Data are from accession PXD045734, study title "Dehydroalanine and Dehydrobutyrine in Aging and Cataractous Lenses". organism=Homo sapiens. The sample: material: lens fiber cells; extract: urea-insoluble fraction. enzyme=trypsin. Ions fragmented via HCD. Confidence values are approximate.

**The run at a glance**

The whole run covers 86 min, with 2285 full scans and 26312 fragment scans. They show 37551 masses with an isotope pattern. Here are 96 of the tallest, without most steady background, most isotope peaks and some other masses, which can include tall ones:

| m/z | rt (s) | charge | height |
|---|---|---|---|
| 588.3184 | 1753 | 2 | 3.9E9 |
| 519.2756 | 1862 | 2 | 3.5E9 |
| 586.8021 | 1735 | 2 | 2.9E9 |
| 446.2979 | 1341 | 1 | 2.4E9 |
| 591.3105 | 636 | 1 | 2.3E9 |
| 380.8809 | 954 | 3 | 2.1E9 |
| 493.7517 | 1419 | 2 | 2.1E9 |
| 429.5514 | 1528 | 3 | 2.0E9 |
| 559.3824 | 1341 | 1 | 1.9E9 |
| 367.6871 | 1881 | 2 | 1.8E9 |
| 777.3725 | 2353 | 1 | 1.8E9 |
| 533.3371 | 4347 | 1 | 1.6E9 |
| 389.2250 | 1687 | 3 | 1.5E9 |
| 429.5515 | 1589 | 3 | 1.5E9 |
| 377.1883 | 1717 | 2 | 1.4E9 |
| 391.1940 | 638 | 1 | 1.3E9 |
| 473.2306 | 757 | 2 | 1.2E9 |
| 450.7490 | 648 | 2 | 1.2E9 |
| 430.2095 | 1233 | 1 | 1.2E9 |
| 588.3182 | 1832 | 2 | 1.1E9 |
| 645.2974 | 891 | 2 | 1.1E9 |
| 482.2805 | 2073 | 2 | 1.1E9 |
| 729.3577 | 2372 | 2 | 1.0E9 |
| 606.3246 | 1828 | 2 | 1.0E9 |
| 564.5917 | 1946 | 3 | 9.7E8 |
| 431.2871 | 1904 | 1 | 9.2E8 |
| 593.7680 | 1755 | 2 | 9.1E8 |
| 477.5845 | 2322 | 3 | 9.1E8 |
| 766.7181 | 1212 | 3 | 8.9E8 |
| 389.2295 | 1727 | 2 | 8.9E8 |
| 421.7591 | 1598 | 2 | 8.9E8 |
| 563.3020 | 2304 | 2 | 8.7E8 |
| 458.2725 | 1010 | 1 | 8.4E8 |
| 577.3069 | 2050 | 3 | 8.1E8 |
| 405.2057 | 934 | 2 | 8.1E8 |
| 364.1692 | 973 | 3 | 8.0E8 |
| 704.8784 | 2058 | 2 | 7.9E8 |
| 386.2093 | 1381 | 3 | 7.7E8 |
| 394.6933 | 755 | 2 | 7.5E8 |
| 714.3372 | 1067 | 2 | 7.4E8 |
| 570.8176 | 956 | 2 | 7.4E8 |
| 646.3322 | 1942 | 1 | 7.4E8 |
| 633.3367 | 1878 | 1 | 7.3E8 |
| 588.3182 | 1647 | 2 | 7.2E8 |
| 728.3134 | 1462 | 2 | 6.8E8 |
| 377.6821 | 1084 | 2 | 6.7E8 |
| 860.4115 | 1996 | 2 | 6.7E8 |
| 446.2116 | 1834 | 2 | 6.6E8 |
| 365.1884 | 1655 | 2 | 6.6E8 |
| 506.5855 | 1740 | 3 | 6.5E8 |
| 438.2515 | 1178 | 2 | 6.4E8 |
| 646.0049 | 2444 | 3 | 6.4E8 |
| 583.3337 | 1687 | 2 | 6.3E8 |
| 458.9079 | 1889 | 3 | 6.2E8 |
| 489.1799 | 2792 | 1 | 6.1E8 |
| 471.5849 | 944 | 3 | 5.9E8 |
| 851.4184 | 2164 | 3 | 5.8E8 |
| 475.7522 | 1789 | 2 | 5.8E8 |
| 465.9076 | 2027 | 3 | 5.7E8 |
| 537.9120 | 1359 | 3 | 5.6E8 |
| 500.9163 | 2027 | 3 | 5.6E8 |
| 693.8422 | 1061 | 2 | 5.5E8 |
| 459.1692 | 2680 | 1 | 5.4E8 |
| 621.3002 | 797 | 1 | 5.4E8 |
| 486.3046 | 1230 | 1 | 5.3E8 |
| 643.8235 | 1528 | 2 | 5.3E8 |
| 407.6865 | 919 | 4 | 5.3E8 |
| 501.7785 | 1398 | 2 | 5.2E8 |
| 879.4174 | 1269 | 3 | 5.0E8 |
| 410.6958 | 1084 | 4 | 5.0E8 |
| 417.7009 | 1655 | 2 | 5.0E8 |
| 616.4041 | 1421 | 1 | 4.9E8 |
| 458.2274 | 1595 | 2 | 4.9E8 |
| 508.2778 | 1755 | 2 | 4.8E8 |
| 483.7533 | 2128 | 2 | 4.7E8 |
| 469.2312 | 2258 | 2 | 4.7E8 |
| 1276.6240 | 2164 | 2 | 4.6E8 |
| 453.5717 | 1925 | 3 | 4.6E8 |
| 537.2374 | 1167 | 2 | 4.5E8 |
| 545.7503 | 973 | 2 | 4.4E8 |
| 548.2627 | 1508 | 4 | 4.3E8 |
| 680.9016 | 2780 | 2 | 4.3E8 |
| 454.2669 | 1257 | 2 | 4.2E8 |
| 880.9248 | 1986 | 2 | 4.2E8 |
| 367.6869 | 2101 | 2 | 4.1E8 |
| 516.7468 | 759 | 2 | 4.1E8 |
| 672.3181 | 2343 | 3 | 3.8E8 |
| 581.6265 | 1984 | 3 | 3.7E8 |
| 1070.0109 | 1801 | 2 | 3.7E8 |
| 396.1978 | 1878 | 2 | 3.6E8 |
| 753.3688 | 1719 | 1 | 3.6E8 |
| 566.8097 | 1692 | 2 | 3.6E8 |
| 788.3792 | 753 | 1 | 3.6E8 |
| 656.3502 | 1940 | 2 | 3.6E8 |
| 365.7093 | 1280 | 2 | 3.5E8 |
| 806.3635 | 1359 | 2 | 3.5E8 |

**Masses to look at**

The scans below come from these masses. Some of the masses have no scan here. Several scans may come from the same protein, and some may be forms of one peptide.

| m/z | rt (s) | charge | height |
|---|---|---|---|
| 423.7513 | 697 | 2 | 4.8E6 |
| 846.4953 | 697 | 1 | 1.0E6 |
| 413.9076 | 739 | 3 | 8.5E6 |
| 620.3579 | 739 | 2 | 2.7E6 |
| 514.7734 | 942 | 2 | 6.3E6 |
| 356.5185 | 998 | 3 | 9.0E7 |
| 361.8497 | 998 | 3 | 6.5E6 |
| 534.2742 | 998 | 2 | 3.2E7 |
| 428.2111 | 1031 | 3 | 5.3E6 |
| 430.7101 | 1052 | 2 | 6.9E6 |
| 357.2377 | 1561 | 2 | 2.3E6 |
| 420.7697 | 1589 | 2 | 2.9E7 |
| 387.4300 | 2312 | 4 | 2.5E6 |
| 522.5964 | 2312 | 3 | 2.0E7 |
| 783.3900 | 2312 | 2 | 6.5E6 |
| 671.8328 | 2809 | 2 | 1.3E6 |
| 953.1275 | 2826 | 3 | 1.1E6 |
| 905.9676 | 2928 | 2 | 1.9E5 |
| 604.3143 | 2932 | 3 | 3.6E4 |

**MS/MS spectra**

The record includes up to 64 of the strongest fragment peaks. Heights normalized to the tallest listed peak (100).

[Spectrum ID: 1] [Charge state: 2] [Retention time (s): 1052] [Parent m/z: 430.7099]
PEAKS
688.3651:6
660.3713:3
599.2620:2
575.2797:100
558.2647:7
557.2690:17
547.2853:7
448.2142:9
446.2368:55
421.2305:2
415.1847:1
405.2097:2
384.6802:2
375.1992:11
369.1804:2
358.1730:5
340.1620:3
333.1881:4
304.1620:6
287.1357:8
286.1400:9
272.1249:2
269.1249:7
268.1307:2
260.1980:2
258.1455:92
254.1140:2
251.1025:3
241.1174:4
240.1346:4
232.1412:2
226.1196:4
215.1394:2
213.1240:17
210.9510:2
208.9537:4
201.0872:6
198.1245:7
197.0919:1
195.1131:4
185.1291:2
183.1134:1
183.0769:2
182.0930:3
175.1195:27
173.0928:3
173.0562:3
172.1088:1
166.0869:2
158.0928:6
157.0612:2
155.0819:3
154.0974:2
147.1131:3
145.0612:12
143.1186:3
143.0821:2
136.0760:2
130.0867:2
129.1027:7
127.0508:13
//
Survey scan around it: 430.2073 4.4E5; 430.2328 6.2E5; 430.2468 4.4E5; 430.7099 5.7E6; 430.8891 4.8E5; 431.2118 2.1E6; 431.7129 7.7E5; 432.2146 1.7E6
Peptide call: (+57.02)-DLEAAER (fairly confident) or D(+57.02)LEAAER (doubtful)
Positional isomers that this scan does not fully resolve.
Fragments explained for the leading candidate:
143.0821,internal AA
145.0612,a1
158.0928,y1-NH3
173.0562,b1
173.0928,internal EA-CO
175.1195,y1
183.0769,internal EA-H2O
201.0872,internal EA
254.1140,internal EAA-H2O
258.1455,a2
268.1307,b2-H2O
272.1249,internal EAA
286.1400,b2
287.1357,y2-NH3
304.1620,y2
358.1730,y3-NH3
375.1992,y3
415.1847,b3
446.2368,y4
557.2690,y5-H2O
575.2797,y5
688.3651,y6

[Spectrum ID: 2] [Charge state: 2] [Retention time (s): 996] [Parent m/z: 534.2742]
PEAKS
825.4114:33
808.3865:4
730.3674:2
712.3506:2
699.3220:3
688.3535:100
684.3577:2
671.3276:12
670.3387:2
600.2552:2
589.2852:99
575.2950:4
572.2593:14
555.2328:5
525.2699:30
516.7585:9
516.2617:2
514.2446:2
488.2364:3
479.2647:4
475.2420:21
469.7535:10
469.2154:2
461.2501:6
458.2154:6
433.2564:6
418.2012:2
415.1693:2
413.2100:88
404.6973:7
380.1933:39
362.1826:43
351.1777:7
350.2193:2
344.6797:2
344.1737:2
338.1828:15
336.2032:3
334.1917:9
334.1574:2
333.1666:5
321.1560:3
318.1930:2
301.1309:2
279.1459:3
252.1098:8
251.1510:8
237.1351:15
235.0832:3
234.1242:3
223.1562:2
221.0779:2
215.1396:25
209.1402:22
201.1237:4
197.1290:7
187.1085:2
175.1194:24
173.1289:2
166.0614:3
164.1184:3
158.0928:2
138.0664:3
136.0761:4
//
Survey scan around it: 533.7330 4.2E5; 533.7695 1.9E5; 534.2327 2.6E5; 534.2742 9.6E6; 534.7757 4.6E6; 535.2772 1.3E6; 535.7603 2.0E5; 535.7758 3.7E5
Peptide call: ELHVNHYR (confident)
Peaks accounted for:
136.0761,immonium Y
158.0928,y1-NH3
175.1194,y1
209.1402,internal HV-CO
215.1396,a2
223.1562,internal LH-CO
237.1351,internal HV
251.1510,internal LH
252.1098,internal NH
301.1309,internal HY
321.1560,y2-NH3
338.1828,y2
344.6797,y5++
350.2193,internal LHV
351.1777,internal HVN
362.1826,b3-H2O
380.1933,b3
404.6973,y6-NH3++
413.2100,y6++
458.2154,y3-NH3
461.2501,b4-H2O
469.7535,y7++
475.2420,y3
479.2647,b4
488.2364,internal HVNH
514.2446,internal VNHY
525.2699,parent-H2O++
572.2593,y4-NH3
575.2950,b5-H2O
589.2852,y4
671.3276,y5-NH3
688.3535,y5
712.3506,b6-H2O
730.3674,b6
808.3865,y6-NH3
825.4114,y6

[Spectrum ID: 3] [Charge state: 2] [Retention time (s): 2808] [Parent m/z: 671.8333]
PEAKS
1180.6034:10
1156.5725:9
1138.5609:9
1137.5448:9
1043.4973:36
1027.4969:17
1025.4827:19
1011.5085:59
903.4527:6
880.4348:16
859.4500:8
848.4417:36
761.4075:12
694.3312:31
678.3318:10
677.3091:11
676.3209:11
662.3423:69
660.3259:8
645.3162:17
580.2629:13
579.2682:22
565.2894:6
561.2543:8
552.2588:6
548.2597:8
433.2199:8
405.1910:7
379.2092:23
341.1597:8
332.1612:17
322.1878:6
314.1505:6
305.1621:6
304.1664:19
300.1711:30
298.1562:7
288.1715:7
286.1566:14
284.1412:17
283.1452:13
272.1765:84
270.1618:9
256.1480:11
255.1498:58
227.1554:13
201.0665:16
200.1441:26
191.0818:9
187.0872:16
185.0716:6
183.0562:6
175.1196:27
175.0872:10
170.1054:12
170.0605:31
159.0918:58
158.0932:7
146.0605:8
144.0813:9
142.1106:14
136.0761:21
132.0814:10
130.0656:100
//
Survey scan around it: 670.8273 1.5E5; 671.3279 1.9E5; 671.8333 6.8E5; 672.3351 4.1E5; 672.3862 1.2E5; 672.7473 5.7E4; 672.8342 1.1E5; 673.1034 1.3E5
Peptide call: unidentified

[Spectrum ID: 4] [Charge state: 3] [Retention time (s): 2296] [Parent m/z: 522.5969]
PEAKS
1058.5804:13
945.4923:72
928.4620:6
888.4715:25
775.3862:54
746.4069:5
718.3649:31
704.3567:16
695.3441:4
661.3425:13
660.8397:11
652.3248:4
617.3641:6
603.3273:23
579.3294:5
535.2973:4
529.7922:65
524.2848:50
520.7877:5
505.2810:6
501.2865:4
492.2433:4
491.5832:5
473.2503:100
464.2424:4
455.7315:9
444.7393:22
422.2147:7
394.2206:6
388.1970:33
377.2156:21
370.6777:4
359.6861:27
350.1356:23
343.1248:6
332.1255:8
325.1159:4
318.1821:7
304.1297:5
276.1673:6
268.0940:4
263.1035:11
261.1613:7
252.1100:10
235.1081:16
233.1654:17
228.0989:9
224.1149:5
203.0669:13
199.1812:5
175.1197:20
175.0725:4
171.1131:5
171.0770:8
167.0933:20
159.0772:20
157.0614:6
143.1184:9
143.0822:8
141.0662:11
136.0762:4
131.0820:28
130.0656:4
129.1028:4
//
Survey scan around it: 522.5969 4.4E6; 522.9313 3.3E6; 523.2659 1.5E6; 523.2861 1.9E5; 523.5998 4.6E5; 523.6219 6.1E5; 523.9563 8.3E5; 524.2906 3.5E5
Peptide call: GTSDFLGLGH(+57.02)FTTR (fairly confident)
Peaks accounted for:
131.0820,a2
141.0662,b2-H2O
143.1184,internal LG-CO
159.0772,b2
171.1131,internal LG
175.0725,internal SD-CO
175.1197,y1
203.0669,internal SD
224.1149,internal GH(+57.02)-CO
228.0989,b3-H2O
233.1654,internal FL-CO
235.1081,internal DF-CO
252.1100,internal GH(+57.02)
261.1613,internal FL
263.1035,internal DF
276.1673,y2
318.1821,internal FLG
332.1255,internal SDF-H2O
343.1248,b4-H2O
350.1356,internal SDF
359.6861,y5++
377.2156,y3
388.1970,y6++
422.2147,internal GLGH(+57.02)
444.7393,y7++
464.2424,y8-H2O++
473.2503,y8++
520.7877,y9-H2O++
524.2848,y4
529.7922,y9++
603.3273,y10++
652.3248,y11-NH3++
660.8397,y11++
661.3425,y11++ M+1
704.3567,y12++
718.3649,y5
775.3862,y6
888.4715,y7
928.4620,y8-NH3
945.4923,y8
1058.5804,y9

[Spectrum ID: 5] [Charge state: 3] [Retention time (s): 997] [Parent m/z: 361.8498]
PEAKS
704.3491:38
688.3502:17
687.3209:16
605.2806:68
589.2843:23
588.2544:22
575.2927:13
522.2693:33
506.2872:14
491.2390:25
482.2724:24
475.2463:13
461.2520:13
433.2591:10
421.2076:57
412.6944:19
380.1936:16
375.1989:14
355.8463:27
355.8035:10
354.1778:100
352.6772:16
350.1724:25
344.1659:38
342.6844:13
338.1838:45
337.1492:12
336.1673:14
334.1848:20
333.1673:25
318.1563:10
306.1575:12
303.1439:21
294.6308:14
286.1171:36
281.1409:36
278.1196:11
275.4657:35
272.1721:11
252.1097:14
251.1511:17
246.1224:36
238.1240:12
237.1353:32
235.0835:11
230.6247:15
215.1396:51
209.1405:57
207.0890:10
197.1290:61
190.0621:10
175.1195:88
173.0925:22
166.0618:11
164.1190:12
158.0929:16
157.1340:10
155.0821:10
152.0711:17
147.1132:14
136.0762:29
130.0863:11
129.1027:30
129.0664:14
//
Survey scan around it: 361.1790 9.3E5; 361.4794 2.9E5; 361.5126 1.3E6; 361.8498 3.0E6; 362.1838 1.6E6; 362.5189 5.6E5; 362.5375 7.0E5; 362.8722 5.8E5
Compared with scan 2, the neutral mass is about 15.99 Da heavier. Recurring here: that scan's b3, y1 and y2. Moved by the same mass, divided by the ion's charge: that scan's y3 to 491.2390, y4 to 605.2806, y5 to 704.3491, y5++ to 352.6772, y6++ to 421.2076.
Peptide call: ELHVNH(+15.99)YR (tentative)
Peaks accounted for:
136.0762,immonium Y
158.0929,y1-NH3
175.1195,y1
209.1405,internal HV-CO
215.1396,a2
237.1353,internal HV
246.1224,y3++
251.1511,internal LH
281.1409,y6+++
294.6308,y4-NH3++
303.1439,y4++
338.1838,y2
344.1659,y5-NH3++
352.6772,y5++
355.8463,parent-H2O+++
380.1936,b3
412.6944,y6-NH3++
421.2076,y6++
461.2520,b4-H2O
491.2390,y3
575.2927,b5-H2O
588.2544,y4-NH3
605.2806,y4
687.3209,y5-NH3
704.3491,y5

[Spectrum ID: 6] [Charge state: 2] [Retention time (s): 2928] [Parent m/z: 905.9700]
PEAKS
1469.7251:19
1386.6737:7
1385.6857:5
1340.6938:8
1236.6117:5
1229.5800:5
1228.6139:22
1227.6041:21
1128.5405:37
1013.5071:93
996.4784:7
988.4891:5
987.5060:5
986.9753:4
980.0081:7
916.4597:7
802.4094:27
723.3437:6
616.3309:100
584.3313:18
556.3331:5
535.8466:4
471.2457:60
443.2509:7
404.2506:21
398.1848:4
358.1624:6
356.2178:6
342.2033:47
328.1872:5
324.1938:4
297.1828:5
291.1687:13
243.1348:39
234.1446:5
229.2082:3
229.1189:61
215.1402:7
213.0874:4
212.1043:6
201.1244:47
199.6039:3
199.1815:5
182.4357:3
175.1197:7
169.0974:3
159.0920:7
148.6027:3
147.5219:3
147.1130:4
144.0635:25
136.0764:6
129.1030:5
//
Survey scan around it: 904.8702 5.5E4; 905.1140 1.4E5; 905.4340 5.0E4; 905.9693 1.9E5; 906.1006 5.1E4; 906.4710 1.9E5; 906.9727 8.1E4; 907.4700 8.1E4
Peptide call: DLIELVDPNWPDLGSK (confident)
Peaks accounted for:
129.1030,y1-H2O
147.1130,y1
159.0920,immonium W
201.1244,a2
212.1043,internal PN
213.0874,internal DP
215.1402,internal IE-CO
229.1189,b2
234.1446,y2
243.1348,internal IE
291.1687,y3
324.1938,b3-H2O
328.1872,internal LVD
342.2033,b3
356.2178,internal LIE
398.1848,internal PNW
404.2506,y4
443.2509,a4
471.2457,b4
556.3331,a5
584.3313,b5
616.3309,y6
723.3437,internal PNWPDL
802.4094,y7
916.4597,y8
996.4784,y9-NH3
1013.5071,y9
1128.5405,y10
1227.6041,y11
1228.6139,y11 M+1
1340.6938,y12
1469.7251,y13

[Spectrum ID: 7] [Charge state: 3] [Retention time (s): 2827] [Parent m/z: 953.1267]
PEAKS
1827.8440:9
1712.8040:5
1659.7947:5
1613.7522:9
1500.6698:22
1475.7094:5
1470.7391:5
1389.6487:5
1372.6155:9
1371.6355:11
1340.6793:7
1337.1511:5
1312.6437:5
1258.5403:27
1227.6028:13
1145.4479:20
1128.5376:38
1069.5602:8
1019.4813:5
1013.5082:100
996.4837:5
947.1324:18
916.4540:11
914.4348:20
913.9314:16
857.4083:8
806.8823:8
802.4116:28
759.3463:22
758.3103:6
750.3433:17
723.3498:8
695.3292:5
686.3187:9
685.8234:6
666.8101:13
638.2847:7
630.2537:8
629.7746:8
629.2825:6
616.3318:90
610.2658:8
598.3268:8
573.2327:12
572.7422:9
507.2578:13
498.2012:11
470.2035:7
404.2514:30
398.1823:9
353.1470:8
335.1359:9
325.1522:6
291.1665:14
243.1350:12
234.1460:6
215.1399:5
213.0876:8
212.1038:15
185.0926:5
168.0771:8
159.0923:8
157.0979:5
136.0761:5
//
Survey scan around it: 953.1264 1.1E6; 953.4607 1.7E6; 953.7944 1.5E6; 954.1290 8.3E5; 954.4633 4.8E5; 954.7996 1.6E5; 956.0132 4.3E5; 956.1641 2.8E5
Relative to scan 6, the neutral mass is about 1046.43 Da heavier. The peaks in common include that scan's y4, y6, y7, y8, y9, y10, y11 and y12.
Peptide call: QGPSYQN(+0.98)DRDLIELVDPNWPDLGSK (tentative) or QGPSYQ(+0.98)NDRDLIELVDPNWPDLGSK (doubtful) or QGPSYQNDR(+0.98)DLIELVDPNWPDLGSK (doubtful)
Positional isomers that this scan does not fully resolve.
Fragments explained for the leading candidate:
136.0761,immonium Y
157.0979,internal PS-CO
159.0923,immonium W
168.0771,b2-H2O
185.0926,internal PS
212.1038,internal PN
213.0876,internal DP
215.1399,internal IE-CO
234.1460,y2
243.1350,internal IE
291.1665,y3
353.1470,b4-NH3
398.1823,internal PNW
404.2514,y4
507.2578,y9++
572.7422,b10-H2O++
573.2327,b10-NH3++
598.3268,y6-H2O
610.2658,internal PNWPD
616.3318,y6
629.2825,b11-H2O++
629.7746,b11-NH3++
638.2847,b11++
685.8234,b12-H2O++
686.3187,b12-NH3++
723.3498,internal PNWPDL
750.3433,b13-H2O++
758.3103,b7-H2O
759.3463,b13++
802.4116,y7
806.8823,b14-H2O++
913.9314,b16-H2O++
914.4348,b16-H2O++ M+1
916.4540,y8
947.1324,parent-H2O+++
996.4837,y9-NH3
1013.5082,y9
1019.4813,b18-H2O++
1128.5376,y10
1145.4479,b10-NH3
1227.6028,y11
1258.5403,b11-NH3
1340.6793,y12
1500.6698,b13-NH3
1613.7522,b14-NH3
1712.8040,b15-NH3
1827.8440,b16-NH3

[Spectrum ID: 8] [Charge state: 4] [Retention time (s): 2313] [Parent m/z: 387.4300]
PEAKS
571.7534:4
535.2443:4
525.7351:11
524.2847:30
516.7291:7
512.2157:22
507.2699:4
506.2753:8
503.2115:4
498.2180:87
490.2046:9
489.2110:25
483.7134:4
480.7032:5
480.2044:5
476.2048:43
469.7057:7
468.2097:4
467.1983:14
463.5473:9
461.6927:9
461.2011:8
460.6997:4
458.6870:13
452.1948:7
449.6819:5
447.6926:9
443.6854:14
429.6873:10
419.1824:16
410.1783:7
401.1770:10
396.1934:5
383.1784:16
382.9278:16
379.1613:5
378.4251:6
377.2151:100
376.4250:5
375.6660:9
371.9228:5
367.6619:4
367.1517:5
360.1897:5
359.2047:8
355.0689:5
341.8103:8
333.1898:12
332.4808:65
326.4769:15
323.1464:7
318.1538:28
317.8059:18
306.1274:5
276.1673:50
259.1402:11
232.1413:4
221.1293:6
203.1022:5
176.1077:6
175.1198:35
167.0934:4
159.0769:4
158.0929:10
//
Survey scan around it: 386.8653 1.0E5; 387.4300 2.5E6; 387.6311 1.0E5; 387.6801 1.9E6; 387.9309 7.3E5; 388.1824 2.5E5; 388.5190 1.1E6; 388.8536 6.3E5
Peptide call: GTSDFLGLGHFTTR with a calcium ion in place of two protons (+37.947 Da); the site is not settled (tentative)
Peaks accounted for:
158.0929,y1-NH3
159.0769,b2
175.1198,y1
259.1402,y2-NH3
276.1673,y2
359.2047,y3-H2O
360.1897,y3-NH3
377.2151,y3
382.9278,parent-H2O++++
383.1784,parent-NH3++++
463.5473,y12+++
503.2115,b10-H2O++
506.2753,y4-H2O
512.2157,b10++
524.2847,y4

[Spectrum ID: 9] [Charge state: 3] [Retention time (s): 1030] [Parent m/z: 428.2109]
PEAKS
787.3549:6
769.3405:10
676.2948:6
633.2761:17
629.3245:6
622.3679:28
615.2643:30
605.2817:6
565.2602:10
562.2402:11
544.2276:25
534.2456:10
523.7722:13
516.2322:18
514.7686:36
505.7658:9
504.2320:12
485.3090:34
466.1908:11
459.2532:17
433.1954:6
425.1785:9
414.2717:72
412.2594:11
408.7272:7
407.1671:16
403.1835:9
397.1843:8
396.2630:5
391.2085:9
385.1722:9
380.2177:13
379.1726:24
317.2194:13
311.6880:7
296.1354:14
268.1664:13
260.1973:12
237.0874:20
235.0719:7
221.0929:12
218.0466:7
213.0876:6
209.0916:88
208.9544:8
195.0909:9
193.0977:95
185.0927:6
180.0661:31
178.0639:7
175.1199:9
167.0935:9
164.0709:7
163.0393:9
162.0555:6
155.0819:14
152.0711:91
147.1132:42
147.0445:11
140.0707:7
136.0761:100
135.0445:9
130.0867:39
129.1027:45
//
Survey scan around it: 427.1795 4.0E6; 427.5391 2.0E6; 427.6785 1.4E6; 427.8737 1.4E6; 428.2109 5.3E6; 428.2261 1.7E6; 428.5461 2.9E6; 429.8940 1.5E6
Peptide call: no reliable match

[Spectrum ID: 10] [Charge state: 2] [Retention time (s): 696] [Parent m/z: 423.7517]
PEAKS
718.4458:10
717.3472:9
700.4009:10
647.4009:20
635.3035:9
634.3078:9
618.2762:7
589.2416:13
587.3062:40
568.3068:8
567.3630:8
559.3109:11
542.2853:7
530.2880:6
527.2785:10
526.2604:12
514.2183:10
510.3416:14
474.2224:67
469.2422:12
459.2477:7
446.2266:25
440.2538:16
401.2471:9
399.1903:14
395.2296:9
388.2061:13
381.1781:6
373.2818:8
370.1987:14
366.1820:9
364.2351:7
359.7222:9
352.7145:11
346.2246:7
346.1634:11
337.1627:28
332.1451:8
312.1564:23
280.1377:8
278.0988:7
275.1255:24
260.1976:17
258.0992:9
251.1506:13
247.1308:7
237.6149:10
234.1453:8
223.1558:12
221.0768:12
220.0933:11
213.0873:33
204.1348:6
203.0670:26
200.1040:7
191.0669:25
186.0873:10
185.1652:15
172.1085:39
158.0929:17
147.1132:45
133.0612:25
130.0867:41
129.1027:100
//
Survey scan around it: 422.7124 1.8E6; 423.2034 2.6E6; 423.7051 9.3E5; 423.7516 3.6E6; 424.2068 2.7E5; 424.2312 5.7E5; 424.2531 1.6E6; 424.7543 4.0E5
Peptide call: (+57.02)-AAHHIIK (fairly confident)
Peaks accounted for:
129.1027,y1-H2O
130.0867,y1-NH3
147.1132,y1
172.1085,a2
200.1040,b2
237.6149,b4++
260.1976,y2
337.1627,b3
346.1634,internal AHH
359.7222,y6++
364.2351,internal HII
373.2818,y3
446.2266,a4
459.2477,internal AHHI
474.2224,b4
510.3416,y4
559.3109,a5
587.3062,b5
647.4009,y5

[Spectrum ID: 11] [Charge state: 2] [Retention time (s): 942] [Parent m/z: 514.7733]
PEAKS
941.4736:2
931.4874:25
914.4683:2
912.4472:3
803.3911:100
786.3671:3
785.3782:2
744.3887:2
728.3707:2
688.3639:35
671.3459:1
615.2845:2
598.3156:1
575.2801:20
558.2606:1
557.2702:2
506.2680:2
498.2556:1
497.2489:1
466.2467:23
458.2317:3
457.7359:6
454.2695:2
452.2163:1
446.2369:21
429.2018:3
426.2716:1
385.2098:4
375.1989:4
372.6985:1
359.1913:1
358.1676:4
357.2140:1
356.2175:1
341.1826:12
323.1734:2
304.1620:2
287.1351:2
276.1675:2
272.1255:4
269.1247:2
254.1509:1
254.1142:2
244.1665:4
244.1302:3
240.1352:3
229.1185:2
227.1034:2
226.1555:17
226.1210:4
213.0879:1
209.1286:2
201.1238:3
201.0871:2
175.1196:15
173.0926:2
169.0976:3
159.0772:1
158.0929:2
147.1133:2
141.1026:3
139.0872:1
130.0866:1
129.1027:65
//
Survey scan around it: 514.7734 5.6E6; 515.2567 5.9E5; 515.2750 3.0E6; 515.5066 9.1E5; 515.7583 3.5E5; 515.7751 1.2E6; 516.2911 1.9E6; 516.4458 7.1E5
Relative to scan 1, the neutral mass is about 168.13 Da heavier. The peaks in common include scan 1's y1, y2, y3, y4, y5 and y6. Shifted by that mass: that scan's b1 to 341.1826 (b3 here), b2 to 454.2695 (b4 here).
Peptide call: PKDLEAAER (confident)
Peaks accounted for:
158.0929,y1-NH3
173.0926,internal EA-CO
175.1196,y1
201.0871,internal EA
201.1238,internal DL-CO
209.1286,b2-NH3
226.1555,b2
229.1185,internal DL
244.1302,internal KD
254.1142,internal EAA-H2O
272.1255,internal EAA
287.1351,y2-NH3
304.1620,y2
323.1734,b3-H2O
341.1826,b3
357.2140,internal KDL
375.1989,y3
385.2098,internal LEAA
426.2716,a4
429.2018,internal DLEA
446.2369,y4
454.2695,b4
457.7359,y8-NH3++
466.2467,y8++
557.2702,y5-H2O
575.2801,y5
688.3639,y6
785.3782,y7-H2O
786.3671,y7-NH3
803.3911,y7
914.4683,y8-NH3
931.4874,y8

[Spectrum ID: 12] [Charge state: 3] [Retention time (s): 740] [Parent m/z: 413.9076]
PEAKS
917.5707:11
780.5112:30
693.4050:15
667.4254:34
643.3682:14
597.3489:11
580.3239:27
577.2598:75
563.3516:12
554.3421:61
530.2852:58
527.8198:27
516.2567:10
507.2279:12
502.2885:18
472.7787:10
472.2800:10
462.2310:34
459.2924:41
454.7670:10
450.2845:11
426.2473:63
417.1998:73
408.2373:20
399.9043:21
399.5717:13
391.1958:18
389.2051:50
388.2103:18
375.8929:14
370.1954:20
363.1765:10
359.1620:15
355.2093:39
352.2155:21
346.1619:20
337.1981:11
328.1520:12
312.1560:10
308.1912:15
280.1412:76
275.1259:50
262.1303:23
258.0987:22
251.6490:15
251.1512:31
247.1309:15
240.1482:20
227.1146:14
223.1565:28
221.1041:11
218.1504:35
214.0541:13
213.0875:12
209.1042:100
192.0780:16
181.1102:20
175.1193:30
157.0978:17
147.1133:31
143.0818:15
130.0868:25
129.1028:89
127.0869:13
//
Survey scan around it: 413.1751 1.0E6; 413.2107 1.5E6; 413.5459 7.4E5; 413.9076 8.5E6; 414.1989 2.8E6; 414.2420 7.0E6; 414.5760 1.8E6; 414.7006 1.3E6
Peptide call: AAHHIIK(+43.01)AHAK (fairly confident)
Peaks accounted for:
129.1028,y1-H2O
130.0868,y1-NH3
143.0818,b2
147.1133,y1
209.1042,b4++
218.1504,y2
262.1303,b3-H2O
280.1412,b3
337.1981,y3-H2O
346.1619,internal AHH
355.2093,y3
388.2103,internal HHI
389.2051,a4
408.2373,parent-NH3+++
417.1998,b4
426.2473,y4
472.2800,y8-NH3++
472.7787,y8-NH3++ M+1
502.2885,a5
530.2852,b5
580.3239,y5-NH3
597.3489,y5
643.3682,b6
693.4050,y6-NH3

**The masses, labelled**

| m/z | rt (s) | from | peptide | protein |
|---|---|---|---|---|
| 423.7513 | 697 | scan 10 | (+57.02)-AAHHIIK | LCTL |
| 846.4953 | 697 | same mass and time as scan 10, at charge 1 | (+57.02)-AAHHIIK | LCTL |
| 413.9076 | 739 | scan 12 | AAHHIIK(+43.01)AHAK | LCTL |
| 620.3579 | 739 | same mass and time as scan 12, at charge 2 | AAHHIIK(+43.01)AHAK | LCTL |
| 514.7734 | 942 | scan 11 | PKDLEAAER | LCTL |
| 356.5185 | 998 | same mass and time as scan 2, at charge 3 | ELHVNHYR | LCTL |
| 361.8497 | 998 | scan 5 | ELHVNH(+15.99)YR (uncertain) | LCTL, if the peptide is right |
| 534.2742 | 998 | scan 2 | ELHVNHYR | LCTL |
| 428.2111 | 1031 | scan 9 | unknown | - |
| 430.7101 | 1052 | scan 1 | (+57.02)-DLEAAER (site uncertain) | LCTL |
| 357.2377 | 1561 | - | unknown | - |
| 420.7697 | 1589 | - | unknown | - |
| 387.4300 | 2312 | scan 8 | GTSDFLGLGHFTTR + a calcium ion in place of two protons (+37.947 Da) (site open) (only a guess) | LCTL, if the peptide is right |
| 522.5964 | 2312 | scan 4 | GTSDFLGLGH(+57.02)FTTR | LCTL |
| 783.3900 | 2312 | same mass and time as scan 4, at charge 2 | GTSDFLGLGH(+57.02)FTTR | LCTL |
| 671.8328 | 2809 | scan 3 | unknown | - |
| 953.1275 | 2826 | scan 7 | QGPSYQN(+0.98)DRDLIELVDPNWPDLGSK (site uncertain) | LCTL |
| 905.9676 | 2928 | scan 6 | DLIELVDPNWPDLGSK | LCTL |
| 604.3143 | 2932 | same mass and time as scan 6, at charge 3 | DLIELVDPNWPDLGSK | LCTL |

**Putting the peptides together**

- Scans 1, 2, 4, 6, 7, 10, 11 and 12: 8 peptides of Lactase-like protein (LCTL, Q6UWM7). These scans cover residues 102-109, 229-239, 273-281, 334-347 and 358-382 of its 567 residues. Scans 5 and 8 may belong here too.